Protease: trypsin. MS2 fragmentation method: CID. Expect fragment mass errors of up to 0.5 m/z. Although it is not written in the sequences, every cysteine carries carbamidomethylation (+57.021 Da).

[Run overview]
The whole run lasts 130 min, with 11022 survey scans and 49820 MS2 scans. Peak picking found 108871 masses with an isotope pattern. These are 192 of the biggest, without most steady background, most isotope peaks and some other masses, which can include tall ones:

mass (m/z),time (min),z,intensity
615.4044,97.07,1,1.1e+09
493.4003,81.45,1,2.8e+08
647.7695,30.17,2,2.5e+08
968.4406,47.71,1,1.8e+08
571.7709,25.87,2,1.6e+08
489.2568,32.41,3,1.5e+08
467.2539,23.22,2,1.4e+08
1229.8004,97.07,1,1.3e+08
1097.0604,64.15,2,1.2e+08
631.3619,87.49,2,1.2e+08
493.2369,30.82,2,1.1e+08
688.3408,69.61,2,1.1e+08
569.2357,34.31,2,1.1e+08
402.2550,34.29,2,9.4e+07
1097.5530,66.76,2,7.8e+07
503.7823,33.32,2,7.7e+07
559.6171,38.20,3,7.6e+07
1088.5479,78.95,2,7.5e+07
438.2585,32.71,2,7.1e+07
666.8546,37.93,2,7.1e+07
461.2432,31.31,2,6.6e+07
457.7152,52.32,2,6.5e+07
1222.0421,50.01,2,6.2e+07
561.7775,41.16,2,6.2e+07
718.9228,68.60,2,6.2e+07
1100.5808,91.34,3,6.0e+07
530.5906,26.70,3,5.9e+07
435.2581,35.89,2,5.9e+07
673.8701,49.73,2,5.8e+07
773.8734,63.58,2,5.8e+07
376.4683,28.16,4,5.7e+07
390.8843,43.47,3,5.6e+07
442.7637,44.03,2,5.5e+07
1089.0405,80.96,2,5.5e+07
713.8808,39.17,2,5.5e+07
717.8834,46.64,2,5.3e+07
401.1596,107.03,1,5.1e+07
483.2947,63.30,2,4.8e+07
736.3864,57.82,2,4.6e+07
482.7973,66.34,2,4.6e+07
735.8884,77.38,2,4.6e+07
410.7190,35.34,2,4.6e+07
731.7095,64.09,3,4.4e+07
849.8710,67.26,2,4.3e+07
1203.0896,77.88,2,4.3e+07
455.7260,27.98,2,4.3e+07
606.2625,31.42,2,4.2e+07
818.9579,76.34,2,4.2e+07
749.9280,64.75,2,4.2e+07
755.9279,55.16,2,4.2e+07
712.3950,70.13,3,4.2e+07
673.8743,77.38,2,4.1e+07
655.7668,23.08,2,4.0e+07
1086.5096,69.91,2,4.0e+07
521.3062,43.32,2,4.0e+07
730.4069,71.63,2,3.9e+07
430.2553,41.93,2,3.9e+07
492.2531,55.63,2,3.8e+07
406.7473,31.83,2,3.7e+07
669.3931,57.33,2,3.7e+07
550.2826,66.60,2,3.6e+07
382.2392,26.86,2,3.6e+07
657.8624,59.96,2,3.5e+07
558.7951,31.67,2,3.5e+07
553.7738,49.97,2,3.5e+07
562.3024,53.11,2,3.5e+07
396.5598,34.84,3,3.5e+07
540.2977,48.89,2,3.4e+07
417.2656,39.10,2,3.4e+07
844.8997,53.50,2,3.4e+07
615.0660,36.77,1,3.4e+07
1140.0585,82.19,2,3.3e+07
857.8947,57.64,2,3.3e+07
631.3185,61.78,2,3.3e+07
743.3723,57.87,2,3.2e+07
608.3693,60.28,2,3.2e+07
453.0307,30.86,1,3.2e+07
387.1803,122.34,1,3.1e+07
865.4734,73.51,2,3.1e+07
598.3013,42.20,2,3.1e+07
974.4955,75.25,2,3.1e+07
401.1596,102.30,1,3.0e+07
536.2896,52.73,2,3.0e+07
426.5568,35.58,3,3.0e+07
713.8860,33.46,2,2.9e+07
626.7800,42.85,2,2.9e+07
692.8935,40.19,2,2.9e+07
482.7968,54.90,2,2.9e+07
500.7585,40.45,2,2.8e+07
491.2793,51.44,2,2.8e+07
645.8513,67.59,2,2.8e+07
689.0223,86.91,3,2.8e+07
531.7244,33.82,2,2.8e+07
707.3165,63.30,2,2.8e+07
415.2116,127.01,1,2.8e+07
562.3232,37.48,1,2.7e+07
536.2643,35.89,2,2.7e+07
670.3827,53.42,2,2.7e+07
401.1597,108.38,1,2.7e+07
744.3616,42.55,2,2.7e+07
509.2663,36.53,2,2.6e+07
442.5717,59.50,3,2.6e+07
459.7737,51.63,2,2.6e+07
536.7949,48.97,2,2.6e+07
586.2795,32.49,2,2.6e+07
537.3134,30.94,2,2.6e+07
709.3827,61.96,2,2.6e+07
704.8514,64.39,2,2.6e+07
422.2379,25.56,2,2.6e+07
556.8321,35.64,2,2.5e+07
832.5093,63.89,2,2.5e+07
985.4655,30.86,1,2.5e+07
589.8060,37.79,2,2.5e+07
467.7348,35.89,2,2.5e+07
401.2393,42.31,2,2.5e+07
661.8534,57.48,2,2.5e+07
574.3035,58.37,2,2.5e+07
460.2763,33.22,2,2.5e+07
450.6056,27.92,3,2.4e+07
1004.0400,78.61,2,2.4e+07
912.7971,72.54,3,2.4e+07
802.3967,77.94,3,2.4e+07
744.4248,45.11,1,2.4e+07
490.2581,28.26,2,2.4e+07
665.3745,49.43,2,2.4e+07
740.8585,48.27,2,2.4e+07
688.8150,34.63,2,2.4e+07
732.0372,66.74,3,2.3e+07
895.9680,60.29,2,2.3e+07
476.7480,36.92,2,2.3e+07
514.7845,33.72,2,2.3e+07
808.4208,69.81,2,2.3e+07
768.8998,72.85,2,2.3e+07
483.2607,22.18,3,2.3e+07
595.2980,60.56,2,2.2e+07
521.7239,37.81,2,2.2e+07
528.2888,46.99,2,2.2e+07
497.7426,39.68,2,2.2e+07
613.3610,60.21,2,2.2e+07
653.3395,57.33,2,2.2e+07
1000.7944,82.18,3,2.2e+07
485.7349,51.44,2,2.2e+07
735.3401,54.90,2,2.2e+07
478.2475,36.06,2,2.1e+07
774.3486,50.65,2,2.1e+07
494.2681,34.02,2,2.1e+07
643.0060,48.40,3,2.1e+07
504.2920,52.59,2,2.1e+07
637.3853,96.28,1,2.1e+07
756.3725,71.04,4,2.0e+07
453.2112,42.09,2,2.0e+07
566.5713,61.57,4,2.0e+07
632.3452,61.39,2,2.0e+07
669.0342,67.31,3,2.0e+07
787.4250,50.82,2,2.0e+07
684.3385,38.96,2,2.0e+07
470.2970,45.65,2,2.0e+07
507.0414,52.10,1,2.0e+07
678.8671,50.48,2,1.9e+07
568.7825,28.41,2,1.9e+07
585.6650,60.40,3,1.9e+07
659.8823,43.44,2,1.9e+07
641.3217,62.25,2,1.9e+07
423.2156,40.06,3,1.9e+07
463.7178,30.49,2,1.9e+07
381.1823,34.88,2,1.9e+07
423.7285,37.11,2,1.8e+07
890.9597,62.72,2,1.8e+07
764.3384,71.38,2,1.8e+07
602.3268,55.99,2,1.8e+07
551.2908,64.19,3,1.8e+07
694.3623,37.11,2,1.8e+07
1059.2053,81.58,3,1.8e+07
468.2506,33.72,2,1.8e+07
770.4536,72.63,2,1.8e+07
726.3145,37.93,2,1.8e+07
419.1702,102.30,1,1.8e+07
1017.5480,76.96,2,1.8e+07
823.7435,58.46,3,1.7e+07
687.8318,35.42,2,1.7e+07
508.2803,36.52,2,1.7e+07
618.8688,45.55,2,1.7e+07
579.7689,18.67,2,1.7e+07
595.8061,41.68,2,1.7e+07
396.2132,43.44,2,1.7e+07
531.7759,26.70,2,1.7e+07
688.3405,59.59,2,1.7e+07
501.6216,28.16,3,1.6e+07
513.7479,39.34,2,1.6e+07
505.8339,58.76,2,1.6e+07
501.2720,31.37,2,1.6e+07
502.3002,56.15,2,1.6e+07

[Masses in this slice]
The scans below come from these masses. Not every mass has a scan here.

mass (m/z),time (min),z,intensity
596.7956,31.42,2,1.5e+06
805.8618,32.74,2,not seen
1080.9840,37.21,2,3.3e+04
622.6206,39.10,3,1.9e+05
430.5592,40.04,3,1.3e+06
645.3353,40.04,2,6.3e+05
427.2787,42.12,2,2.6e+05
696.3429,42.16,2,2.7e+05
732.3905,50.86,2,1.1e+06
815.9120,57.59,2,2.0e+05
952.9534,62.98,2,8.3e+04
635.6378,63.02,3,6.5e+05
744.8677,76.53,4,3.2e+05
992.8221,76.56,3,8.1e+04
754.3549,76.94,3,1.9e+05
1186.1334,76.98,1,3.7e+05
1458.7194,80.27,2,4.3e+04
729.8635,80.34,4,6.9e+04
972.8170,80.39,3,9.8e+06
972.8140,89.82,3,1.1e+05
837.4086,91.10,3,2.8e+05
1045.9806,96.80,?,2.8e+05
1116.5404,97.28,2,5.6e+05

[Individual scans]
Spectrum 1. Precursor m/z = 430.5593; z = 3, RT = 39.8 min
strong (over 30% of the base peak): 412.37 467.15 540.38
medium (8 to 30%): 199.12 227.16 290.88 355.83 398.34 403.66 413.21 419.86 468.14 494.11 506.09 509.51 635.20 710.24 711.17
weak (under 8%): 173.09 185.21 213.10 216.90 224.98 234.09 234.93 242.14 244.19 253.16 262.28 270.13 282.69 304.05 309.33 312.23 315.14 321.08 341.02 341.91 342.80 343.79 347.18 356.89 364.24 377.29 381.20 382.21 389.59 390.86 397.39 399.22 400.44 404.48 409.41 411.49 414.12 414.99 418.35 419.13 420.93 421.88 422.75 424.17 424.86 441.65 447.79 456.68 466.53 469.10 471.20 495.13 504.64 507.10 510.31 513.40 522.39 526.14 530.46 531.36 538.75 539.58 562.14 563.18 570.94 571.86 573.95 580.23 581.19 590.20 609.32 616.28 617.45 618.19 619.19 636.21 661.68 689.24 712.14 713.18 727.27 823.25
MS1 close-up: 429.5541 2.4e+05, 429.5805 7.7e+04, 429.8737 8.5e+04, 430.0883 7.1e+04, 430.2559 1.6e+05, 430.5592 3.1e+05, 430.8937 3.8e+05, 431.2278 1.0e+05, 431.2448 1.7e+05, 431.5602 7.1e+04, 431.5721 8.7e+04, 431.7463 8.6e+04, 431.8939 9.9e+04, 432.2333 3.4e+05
Peptide: THPINFLYER
Confidence: 95%
Ion assignments: 304.05 y2 +ER, 467.15 y3 +Y, 580.23 y4 +L, 290.88 y4++, 710.24 b6, 355.83 b6++, 412.37 b7++ +L, 494.11 b8++ +Y, 403.66 b7-NH3++ or b7-H2O++, 468.14 y3 13C

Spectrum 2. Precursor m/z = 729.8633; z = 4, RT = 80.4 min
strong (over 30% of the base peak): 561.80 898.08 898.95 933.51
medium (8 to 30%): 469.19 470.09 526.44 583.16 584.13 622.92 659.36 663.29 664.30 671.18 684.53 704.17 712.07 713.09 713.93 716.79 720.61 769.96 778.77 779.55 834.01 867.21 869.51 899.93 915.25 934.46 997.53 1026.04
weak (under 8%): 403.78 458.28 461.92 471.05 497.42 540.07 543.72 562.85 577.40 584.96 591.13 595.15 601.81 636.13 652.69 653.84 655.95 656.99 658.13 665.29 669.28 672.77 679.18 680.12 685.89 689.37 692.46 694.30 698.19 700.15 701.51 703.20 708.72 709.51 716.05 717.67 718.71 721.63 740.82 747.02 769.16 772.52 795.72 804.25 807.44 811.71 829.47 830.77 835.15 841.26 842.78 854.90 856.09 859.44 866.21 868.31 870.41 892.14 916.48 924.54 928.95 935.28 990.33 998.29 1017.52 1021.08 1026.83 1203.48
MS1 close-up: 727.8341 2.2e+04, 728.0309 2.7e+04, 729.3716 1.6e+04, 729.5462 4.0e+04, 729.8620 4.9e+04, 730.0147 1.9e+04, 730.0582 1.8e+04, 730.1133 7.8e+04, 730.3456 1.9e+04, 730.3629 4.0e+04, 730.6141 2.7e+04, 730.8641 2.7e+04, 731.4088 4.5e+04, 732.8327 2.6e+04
Peptide: NPEEIPWGQAGAEIVVESTGVFTDKDK
Confidence: 99%
Ion assignments: 713.09 y13++, 834.01 y15++ +EI, 869.51 y16++ +A, 898.08 y17++ +G, 933.51 y18++ +A, 622.92 y18+++, 997.53 y19++ +Q, 1026.04 y20++ +G, 684.53 y20+++, 470.09 b4, 583.16 b5 +I, 526.44 b9++, 561.80 b10++ +A, 663.29 b6-NH3 or y12++, 471.05 b4 13C, 584.13 b5 13C

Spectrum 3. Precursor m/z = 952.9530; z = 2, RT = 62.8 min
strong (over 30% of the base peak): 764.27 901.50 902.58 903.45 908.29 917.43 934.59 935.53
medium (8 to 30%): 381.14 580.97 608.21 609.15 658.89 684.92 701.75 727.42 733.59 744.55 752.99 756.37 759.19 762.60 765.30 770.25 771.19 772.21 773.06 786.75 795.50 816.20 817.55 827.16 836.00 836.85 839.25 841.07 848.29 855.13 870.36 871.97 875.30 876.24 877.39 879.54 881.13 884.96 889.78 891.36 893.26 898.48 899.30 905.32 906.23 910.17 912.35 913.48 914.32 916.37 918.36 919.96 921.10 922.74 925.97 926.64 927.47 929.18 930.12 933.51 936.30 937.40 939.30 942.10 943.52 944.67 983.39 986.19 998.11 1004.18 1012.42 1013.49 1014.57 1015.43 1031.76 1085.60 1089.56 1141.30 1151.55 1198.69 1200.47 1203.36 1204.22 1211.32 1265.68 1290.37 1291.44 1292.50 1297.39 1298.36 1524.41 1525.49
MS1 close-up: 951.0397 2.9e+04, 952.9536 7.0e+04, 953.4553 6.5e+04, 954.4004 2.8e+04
Peptide: FSFCYDALHGVAGVYAK
Confidence: 99%
Ion assignments: 381.14 y3 +YAK, 608.21 y6 +AGV, 764.27 y8 +GV, 901.50 y9 +H, 1014.57 y10 +L, 1085.60 y11 +A, 1200.47 y12 +D, 836.00 y15++ +FCY, 1141.30 b9, 1297.39 b11 +GV

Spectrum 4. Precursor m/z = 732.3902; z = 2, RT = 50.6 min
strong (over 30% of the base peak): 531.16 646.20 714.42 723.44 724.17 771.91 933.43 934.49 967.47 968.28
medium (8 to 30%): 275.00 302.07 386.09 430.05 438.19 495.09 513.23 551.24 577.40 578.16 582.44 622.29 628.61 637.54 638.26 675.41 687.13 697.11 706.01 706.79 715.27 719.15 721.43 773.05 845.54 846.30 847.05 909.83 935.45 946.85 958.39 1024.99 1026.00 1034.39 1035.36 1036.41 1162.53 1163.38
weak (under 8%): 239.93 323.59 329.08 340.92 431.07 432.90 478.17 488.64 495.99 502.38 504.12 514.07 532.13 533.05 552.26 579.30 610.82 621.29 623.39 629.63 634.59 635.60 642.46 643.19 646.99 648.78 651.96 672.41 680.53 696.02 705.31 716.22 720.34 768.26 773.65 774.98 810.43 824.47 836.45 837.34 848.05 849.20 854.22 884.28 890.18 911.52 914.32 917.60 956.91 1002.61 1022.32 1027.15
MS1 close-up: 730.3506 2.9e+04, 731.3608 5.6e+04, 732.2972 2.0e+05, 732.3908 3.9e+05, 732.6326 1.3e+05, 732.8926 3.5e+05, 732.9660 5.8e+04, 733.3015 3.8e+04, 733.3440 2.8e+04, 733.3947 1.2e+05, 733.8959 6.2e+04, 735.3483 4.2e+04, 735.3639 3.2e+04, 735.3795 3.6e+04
Peptide: TAEQTPLTALYAGK
Confidence: 99%
Ion assignments: 275.00 y3 +AGK, 438.19 y4 +Y, 551.24 y5 +L, 622.29 y6 +A, 836.45 y8 +LT, 933.43 y9 +P, 1034.39 y10 +T, 1162.53 y11 +Q, 646.20 y12++ +E, 302.07 b3 +TAE, 430.05 b4 +Q, 531.16 b5 +T, 705.31 y7-H2O, 513.23 b5-H2O, 824.47 b8-H2O, 431.07 b4 13C, 532.13 b5 13C, 552.26 y5 13C

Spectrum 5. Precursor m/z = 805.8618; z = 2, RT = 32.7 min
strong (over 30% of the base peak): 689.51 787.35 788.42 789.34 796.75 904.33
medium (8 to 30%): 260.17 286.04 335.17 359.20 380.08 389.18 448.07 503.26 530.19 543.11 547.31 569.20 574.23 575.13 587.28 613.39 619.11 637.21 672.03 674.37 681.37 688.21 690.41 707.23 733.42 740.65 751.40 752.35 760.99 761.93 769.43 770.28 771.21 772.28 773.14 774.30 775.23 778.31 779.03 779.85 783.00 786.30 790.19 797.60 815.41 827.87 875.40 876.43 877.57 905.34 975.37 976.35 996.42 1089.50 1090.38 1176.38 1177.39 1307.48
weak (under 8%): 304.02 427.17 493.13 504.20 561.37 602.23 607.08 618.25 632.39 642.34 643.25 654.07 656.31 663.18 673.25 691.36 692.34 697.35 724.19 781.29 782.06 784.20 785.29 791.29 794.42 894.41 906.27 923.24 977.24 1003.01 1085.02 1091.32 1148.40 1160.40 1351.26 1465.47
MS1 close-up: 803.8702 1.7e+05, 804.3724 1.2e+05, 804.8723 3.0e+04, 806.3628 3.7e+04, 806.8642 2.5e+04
Peptide: MTAMSNATDNANELK
Confidence: 99%
Ion assignments: 260.17 y2 +LK, 389.18 y3 +E, 503.26 y4 +N, 574.23 y5 +A, 688.21 y6 +N, 904.33 y8 +TD, 975.37 y9 +A, 1089.50 y10 +N, 1176.38 y11 +S, 1307.48 y12 +M, 689.51 y13++ +A, 304.02 b3 +MTA, 707.23 b7, 923.24 b9 +TD, 1351.26 b13, 786.30 y7-NH3, 286.04 b3-H2O, 618.25 b6-H2O, 619.11 b6-NH3, 796.75 precursor-H2O++, 976.35 y9 13C, 1177.39 y11 13C

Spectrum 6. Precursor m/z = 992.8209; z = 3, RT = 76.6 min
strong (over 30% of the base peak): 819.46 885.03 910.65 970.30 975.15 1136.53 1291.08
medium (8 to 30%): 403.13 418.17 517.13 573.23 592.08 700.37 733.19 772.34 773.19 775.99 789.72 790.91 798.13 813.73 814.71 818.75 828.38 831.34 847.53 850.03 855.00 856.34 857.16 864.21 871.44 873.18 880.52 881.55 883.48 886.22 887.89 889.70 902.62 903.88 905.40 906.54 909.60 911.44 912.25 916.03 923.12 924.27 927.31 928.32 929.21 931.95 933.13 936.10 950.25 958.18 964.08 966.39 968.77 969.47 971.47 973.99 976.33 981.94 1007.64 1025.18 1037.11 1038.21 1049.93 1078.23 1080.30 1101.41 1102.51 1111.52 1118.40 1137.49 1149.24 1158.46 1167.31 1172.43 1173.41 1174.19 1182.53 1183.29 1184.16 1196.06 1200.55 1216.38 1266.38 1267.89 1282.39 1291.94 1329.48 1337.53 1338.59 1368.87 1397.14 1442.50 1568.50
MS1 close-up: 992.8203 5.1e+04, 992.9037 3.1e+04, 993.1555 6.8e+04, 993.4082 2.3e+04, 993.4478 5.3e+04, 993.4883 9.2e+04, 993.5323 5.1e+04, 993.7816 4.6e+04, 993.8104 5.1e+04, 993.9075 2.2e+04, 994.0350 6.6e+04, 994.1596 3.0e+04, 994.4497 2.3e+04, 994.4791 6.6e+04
Peptide: AIEDAIEWLDKNQLAEVDEFEDKQK
Confidence: 99%
Ion assignments: 403.13 y3 +KQK, 1337.53 y11, 968.77 y16++, 1025.18 y17++ +L, 1182.53 y19++ +EW, 928.32 b8, 970.30 b17++, 905.40 y7-H2O, 906.54 y7-H2O 13C, 929.21 b8 13C

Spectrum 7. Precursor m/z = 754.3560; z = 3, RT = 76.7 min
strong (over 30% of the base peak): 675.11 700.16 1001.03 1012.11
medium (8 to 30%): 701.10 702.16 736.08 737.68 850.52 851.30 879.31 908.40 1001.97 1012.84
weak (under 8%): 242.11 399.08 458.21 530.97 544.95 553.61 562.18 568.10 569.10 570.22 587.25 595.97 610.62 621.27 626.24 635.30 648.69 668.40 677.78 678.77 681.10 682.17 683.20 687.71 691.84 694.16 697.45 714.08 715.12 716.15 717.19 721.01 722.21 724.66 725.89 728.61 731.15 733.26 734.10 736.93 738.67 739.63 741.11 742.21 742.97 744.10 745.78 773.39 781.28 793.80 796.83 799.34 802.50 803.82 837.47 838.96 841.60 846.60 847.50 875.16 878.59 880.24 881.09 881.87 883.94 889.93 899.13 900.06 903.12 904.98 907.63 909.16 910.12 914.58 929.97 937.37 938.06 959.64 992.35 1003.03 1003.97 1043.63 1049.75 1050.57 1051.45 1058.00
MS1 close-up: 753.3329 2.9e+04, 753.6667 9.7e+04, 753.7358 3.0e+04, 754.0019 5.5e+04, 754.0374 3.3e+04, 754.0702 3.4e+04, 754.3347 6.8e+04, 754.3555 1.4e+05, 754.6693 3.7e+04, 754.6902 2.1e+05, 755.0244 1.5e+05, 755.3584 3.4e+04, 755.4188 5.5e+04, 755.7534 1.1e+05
Peptide: YPWDGTDRDYLYEELLGR
Confidence: 99%
Ion assignments: 458.21 y4, 587.25 y5 +E, 879.31 y7 +YE, 850.52 y14++, 908.40 y15++ +D, 1001.03 y16++ +W, 700.16 y17+++ +P, 562.18 b4, 702.16 b6-H2O, 880.24 y7 13C

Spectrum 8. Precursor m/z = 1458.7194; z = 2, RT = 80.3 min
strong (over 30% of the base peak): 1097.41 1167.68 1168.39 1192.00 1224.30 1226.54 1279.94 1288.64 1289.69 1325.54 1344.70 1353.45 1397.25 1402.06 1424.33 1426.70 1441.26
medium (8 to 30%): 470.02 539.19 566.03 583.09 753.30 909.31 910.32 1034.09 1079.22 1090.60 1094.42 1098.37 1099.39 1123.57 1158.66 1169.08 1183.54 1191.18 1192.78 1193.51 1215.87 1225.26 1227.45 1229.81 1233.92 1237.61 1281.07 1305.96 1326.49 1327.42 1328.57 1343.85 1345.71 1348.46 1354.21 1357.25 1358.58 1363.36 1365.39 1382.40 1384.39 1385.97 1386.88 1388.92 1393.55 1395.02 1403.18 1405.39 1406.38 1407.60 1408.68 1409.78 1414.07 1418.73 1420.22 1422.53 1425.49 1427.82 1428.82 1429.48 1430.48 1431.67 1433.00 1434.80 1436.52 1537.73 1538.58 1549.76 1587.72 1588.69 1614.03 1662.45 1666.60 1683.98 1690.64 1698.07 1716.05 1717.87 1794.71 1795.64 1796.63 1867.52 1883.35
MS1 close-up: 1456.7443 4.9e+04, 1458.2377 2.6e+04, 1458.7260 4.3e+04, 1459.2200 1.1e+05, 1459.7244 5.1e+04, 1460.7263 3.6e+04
Peptide: NPEEIPWGQAGAEIVVESTGVFTDKDK
Confidence: 99%
Ion assignments: 753.30 y6, 909.31 y8 +GV, 1097.41 y10 +ST, 1226.54 y11 +E, 1325.54 y12 +V, 1537.73 y14 +IV, 1794.71 y17 +GAE, 1167.68 y22++, 1224.30 y23++ +I, 1288.64 y24++ +E, 1353.45 y25++ +E, 1402.06 y26++ +P, 470.02 b4, 583.09 b5 +I, 1407.60 y13-NH3, 1094.42 a10, 1098.37 y10 13C, 1227.45 y11 13C, 1326.49 y12 13C, 1538.58 y14 13C, 1795.64 y17 13C

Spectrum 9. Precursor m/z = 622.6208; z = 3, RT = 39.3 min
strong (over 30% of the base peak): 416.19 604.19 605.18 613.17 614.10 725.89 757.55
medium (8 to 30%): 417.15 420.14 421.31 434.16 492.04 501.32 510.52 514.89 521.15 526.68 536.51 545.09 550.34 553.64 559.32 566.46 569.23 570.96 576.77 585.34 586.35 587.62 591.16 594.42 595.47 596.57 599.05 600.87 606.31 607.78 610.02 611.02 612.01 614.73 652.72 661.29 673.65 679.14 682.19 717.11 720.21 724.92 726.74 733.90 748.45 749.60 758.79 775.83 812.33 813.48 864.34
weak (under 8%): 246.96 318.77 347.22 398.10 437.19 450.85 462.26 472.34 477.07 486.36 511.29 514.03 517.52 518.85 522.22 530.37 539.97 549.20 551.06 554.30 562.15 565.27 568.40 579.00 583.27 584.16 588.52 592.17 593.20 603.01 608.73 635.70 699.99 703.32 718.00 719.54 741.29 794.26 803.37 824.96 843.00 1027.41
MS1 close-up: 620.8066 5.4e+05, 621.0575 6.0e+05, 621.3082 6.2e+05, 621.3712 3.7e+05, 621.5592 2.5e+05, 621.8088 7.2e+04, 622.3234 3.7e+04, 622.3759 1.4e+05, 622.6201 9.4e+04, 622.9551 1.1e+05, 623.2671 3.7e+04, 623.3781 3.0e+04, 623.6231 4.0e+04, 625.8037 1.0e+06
Peptide: NKPEPICYDGFEPSGR
Confidence: 99%
Ion assignments: 416.19 y4, 545.09 y5 +E, 864.34 y8 +DGF, 1027.41 y9 +Y, 594.42 y10++ +C, 812.33 y14++, 566.46 b5, 420.14 b7++ +IC, 559.32 b9++ +YD, 725.89 b12++ +GFE, 549.20 b5-NH3, 661.29 b11++ or b6-H2O, 417.15 y4 13C

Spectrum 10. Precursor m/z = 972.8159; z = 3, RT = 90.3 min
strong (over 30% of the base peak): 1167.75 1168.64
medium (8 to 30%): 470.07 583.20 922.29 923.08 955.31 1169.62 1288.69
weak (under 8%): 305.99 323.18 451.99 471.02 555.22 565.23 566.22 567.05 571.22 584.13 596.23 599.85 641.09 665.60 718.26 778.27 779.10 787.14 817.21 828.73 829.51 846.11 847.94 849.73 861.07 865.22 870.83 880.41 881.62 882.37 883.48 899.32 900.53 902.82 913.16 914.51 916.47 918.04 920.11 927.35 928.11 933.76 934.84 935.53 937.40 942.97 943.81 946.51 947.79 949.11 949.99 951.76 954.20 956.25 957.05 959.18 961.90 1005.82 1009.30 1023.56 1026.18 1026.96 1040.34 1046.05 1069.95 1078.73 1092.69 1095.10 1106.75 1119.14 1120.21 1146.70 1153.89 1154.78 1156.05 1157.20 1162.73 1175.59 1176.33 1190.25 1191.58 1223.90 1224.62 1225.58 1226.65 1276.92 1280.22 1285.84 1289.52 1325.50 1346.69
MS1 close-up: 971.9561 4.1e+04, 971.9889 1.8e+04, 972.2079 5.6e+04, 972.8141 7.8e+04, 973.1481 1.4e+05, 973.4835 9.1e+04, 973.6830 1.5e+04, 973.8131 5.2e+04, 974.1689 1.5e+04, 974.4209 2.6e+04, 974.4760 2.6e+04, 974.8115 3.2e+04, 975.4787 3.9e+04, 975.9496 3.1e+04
Same neutral mass as scan 8, in a different charge state, but 10 min later. Shared peaks include that scan's b4, b5, y22++ and y24++.
Peptide: NPEEIPWGQAGAEIVVESTGVFTDKDK
Confidence: 90%
Ion assignments: 1119.14 y21++, 1167.75 y22++ +P, 1288.69 y24++ +EI, 470.07 b4, 583.20 b5 +I, 923.08 b8 +PWG, 471.02 b4 13C, 584.13 b5 13C

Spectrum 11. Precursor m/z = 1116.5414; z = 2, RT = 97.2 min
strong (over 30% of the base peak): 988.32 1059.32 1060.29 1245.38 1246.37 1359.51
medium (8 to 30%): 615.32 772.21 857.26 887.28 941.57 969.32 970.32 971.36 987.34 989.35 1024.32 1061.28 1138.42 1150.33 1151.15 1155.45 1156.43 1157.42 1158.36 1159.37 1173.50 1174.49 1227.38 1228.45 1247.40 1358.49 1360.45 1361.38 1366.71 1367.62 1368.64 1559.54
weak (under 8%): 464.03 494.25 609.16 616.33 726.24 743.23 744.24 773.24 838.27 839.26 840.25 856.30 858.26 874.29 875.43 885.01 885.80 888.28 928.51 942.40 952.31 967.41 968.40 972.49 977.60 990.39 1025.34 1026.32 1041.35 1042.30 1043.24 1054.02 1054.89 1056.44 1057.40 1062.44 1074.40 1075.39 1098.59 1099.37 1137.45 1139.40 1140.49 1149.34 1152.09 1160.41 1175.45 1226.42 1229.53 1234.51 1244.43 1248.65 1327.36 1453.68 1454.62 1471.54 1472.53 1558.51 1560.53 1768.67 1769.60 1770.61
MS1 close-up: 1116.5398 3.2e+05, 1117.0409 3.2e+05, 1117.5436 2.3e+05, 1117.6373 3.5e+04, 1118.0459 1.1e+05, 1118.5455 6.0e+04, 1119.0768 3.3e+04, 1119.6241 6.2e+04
Peptide: DFNSPLSLLSVATDYDEAFK
Confidence: 99%
Ion assignments: 494.25 y4, 609.16 y5 +D, 772.21 y6 +Y, 887.28 y7 +D, 988.32 y8 +T, 1059.32 y9 +A, 1158.36 y10 +V, 1245.38 y11 +S, 1358.49 y12 +L, 1471.54 y13 +L, 464.03 b4, 874.29 b8, 987.34 b9 +L, 1074.40 b10 +S, 1173.50 b11 +V, 1244.43 b12 +A, 1041.35 y9-H2O, 1042.30 y9-NH3, 1227.38 y11-H2O, 1453.68 y13-H2O, 1454.62 y13-NH3, 743.23 b7-H2O, 744.24 b7-NH3, 856.30 b8-H2O, 857.26 b8-NH3, 969.32 b9-H2O, 1056.44 b10-H2O, 1057.40 b10-NH3, 1155.45 b11-H2O, 1156.43 b11-NH3, 1226.42 b12-H2O, 970.32 b9-NH3 or y8-H2O, 773.24 y6 13C, 858.26 b8-NH3 13C, 888.28 y7 13C, 989.35 y8 13C, 1043.24 y9-NH3 13C, 1060.29 y9 13C, 1157.42 b11-NH3 13C, 1159.37 y10 13C, 1174.49 b11 13C, 1246.37 y11 13C, 1472.53 y13 13C

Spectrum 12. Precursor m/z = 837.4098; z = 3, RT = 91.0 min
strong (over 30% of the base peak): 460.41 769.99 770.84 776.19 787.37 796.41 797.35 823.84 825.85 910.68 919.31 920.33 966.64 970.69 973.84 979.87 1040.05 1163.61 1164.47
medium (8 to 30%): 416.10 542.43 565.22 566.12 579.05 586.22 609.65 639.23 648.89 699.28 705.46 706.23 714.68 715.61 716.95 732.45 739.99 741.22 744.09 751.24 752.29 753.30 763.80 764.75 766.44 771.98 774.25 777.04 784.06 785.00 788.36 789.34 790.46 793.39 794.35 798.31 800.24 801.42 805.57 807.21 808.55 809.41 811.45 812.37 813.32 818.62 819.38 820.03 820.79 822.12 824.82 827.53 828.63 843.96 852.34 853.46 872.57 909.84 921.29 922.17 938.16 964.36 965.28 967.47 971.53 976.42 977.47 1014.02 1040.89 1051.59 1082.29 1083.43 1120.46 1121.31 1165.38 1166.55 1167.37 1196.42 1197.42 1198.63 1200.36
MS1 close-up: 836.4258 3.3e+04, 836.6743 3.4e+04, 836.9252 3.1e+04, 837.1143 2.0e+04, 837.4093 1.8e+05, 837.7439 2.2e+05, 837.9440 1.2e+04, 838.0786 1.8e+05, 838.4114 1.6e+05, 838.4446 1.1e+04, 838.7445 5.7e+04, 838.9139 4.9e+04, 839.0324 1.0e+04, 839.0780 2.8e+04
Peptide: no confident match

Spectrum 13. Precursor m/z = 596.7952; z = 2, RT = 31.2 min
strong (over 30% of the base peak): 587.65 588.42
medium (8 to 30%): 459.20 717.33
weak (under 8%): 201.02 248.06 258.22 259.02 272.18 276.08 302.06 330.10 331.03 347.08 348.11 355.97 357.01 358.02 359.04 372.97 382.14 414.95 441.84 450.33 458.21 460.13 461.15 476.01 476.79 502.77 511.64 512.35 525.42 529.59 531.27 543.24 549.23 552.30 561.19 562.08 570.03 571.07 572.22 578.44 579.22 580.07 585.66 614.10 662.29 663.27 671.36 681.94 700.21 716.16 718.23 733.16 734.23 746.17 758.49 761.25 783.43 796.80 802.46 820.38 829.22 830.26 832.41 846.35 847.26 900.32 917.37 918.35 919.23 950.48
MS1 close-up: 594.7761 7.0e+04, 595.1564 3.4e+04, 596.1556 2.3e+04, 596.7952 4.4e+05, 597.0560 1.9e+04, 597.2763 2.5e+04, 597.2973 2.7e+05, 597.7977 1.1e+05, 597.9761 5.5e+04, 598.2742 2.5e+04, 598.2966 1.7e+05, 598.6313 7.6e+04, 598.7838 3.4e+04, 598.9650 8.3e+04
Peptide: QFAEEQLAEK
Confidence: 99%
Ion assignments: 717.33 y6, 476.01 b4, 459.20 b4-NH3 or y8++, 587.65 precursor-H2O++, 718.23 y6 13C

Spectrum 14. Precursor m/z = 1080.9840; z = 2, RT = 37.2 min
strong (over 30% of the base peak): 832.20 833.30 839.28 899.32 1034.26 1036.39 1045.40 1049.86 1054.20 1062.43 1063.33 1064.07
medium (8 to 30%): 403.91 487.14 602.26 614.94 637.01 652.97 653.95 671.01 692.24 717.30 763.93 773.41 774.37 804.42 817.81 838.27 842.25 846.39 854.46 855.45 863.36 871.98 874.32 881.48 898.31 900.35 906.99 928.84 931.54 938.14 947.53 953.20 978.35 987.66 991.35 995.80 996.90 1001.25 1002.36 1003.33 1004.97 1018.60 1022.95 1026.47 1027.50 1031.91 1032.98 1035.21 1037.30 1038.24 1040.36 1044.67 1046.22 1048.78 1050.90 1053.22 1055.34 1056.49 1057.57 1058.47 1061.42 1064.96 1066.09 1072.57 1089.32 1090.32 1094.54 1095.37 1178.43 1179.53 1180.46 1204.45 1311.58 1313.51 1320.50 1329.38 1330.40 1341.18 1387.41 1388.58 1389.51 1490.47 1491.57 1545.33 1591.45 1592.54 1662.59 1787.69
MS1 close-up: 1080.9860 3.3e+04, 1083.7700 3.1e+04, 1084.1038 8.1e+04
Peptide: VAQAEATGNDDSGIDDDLQAR
Confidence: 99%
Ion assignments: 487.14 y4, 602.26 y5 +D, 717.30 y6 +D, 832.20 y7 +D, 1002.36 y9 +GI, 1089.32 y10 +S, 1204.45 y11 +D, 1490.47 y14 +GND, 1591.45 y15 +T, 1662.59 y16 +A, 995.80 y19++ +QAE, 671.01 b7, 842.25 b9 +GN, 1329.38 b14, 1787.69 b18, 1054.20 b11-H2O, 833.30 y7 13C, 1055.34 b11-H2O 13C, 1090.32 y10 13C, 1330.40 b14 13C, 1491.57 y14 13C, 1592.54 y15 13C

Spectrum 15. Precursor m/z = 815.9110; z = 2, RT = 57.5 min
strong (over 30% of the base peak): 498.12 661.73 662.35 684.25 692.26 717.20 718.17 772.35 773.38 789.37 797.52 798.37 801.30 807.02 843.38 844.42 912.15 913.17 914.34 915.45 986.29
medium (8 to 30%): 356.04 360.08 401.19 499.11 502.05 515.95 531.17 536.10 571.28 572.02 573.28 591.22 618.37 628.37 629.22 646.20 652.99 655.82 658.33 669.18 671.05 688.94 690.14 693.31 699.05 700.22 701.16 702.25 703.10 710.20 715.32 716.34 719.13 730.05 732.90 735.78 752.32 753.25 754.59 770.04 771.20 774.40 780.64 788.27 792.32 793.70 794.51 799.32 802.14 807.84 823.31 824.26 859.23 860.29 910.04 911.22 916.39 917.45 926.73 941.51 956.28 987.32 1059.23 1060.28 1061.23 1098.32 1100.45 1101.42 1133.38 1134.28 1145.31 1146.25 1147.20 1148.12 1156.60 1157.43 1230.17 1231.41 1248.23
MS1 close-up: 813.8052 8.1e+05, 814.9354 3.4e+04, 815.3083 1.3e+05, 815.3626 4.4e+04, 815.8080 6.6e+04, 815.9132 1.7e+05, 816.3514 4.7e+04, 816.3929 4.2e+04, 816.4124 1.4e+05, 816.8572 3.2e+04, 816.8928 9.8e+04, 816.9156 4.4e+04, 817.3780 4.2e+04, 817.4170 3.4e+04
Peptide: SQDEAWAAGGSGILLR
Confidence: 99%
Ion assignments: 401.19 y3 +LLR, 571.28 y5 +GI, 658.33 y6 +S, 715.32 y7 +G, 772.35 y8 +G, 843.38 y9 +A, 914.34 y10 +A, 1100.45 y11 +W, 531.17 b5, 717.20 b6 +W, 788.27 b7 +A, 859.23 b8 +A, 1060.28 b11 +GGS, 771.20 b7-NH3, 956.28 b10-NH3, 807.02 precursor-H2O++, 773.38 y8 13C, 844.42 y9 13C, 860.29 b8 13C, 915.45 y10 13C, 1061.23 b11 13C

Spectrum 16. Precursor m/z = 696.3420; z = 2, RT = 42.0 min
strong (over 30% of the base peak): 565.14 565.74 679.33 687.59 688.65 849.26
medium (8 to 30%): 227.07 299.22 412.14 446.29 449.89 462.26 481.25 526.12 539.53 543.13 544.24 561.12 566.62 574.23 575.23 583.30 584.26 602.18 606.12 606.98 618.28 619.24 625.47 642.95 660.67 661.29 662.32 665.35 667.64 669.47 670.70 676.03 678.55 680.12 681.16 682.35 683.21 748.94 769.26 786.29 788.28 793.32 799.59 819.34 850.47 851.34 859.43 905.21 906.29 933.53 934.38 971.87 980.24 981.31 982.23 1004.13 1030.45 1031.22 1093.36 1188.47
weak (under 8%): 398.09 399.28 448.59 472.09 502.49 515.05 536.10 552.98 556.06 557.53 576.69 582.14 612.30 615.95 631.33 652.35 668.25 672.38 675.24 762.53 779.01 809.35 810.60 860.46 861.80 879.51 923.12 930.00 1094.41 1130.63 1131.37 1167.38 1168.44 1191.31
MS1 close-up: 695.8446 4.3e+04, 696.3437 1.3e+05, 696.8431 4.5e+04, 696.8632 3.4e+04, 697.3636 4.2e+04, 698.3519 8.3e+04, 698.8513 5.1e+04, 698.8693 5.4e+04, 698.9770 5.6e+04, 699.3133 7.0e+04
Peptide: NLALMGVSCGGQGK
Confidence: 90%
Ion assignments: 606.12 y6, 849.26 y9 +GVS, 980.24 y10 +M, 1093.36 y11 +L, 412.14 b4, 543.13 b5 +M, 786.29 b8 +GVS, 1188.47 b12, 675.24 y7-H2O, 526.12 b5-NH3, 582.14 b6-H2O, 769.26 b8-NH3, 687.59 precursor-H2O++, 981.31 y10 13C, 1094.41 y11 13C

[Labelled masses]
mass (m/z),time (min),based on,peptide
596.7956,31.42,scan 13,QFAEEQLAEK
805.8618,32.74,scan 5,MTAMSNATDNANELK
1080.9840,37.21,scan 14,VAQAEATGNDDSGIDDDLQAR
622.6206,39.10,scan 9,NKPEPICYDGFEPSGR
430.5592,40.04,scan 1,THPINFLYER
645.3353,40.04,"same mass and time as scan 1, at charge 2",THPINFLYER
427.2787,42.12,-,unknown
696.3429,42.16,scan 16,NLALMGVSCGGQGK
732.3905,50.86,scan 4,TAEQTPLTALYAGK
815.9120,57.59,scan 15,SQDEAWAAGGSGILLR
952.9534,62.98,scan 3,FSFCYDALHGVAGVYAK
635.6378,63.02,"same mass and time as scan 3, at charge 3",FSFCYDALHGVAGVYAK
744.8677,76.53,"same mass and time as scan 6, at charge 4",AIEDAIEWLDKNQLAEVDEFEDKQK
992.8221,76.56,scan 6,AIEDAIEWLDKNQLAEVDEFEDKQK
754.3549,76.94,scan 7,YPWDGTDRDYLYEELLGR
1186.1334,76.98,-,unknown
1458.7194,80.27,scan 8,NPEEIPWGQAGAEIVVESTGVFTDKDK
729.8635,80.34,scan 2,NPEEIPWGQAGAEIVVESTGVFTDKDK
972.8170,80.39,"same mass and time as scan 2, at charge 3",NPEEIPWGQAGAEIVVESTGVFTDKDK
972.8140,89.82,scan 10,NPEEIPWGQAGAEIVVESTGVFTDKDK
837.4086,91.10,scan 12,unknown
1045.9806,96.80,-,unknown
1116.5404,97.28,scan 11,DFNSPLSLLSVATDYDEAFK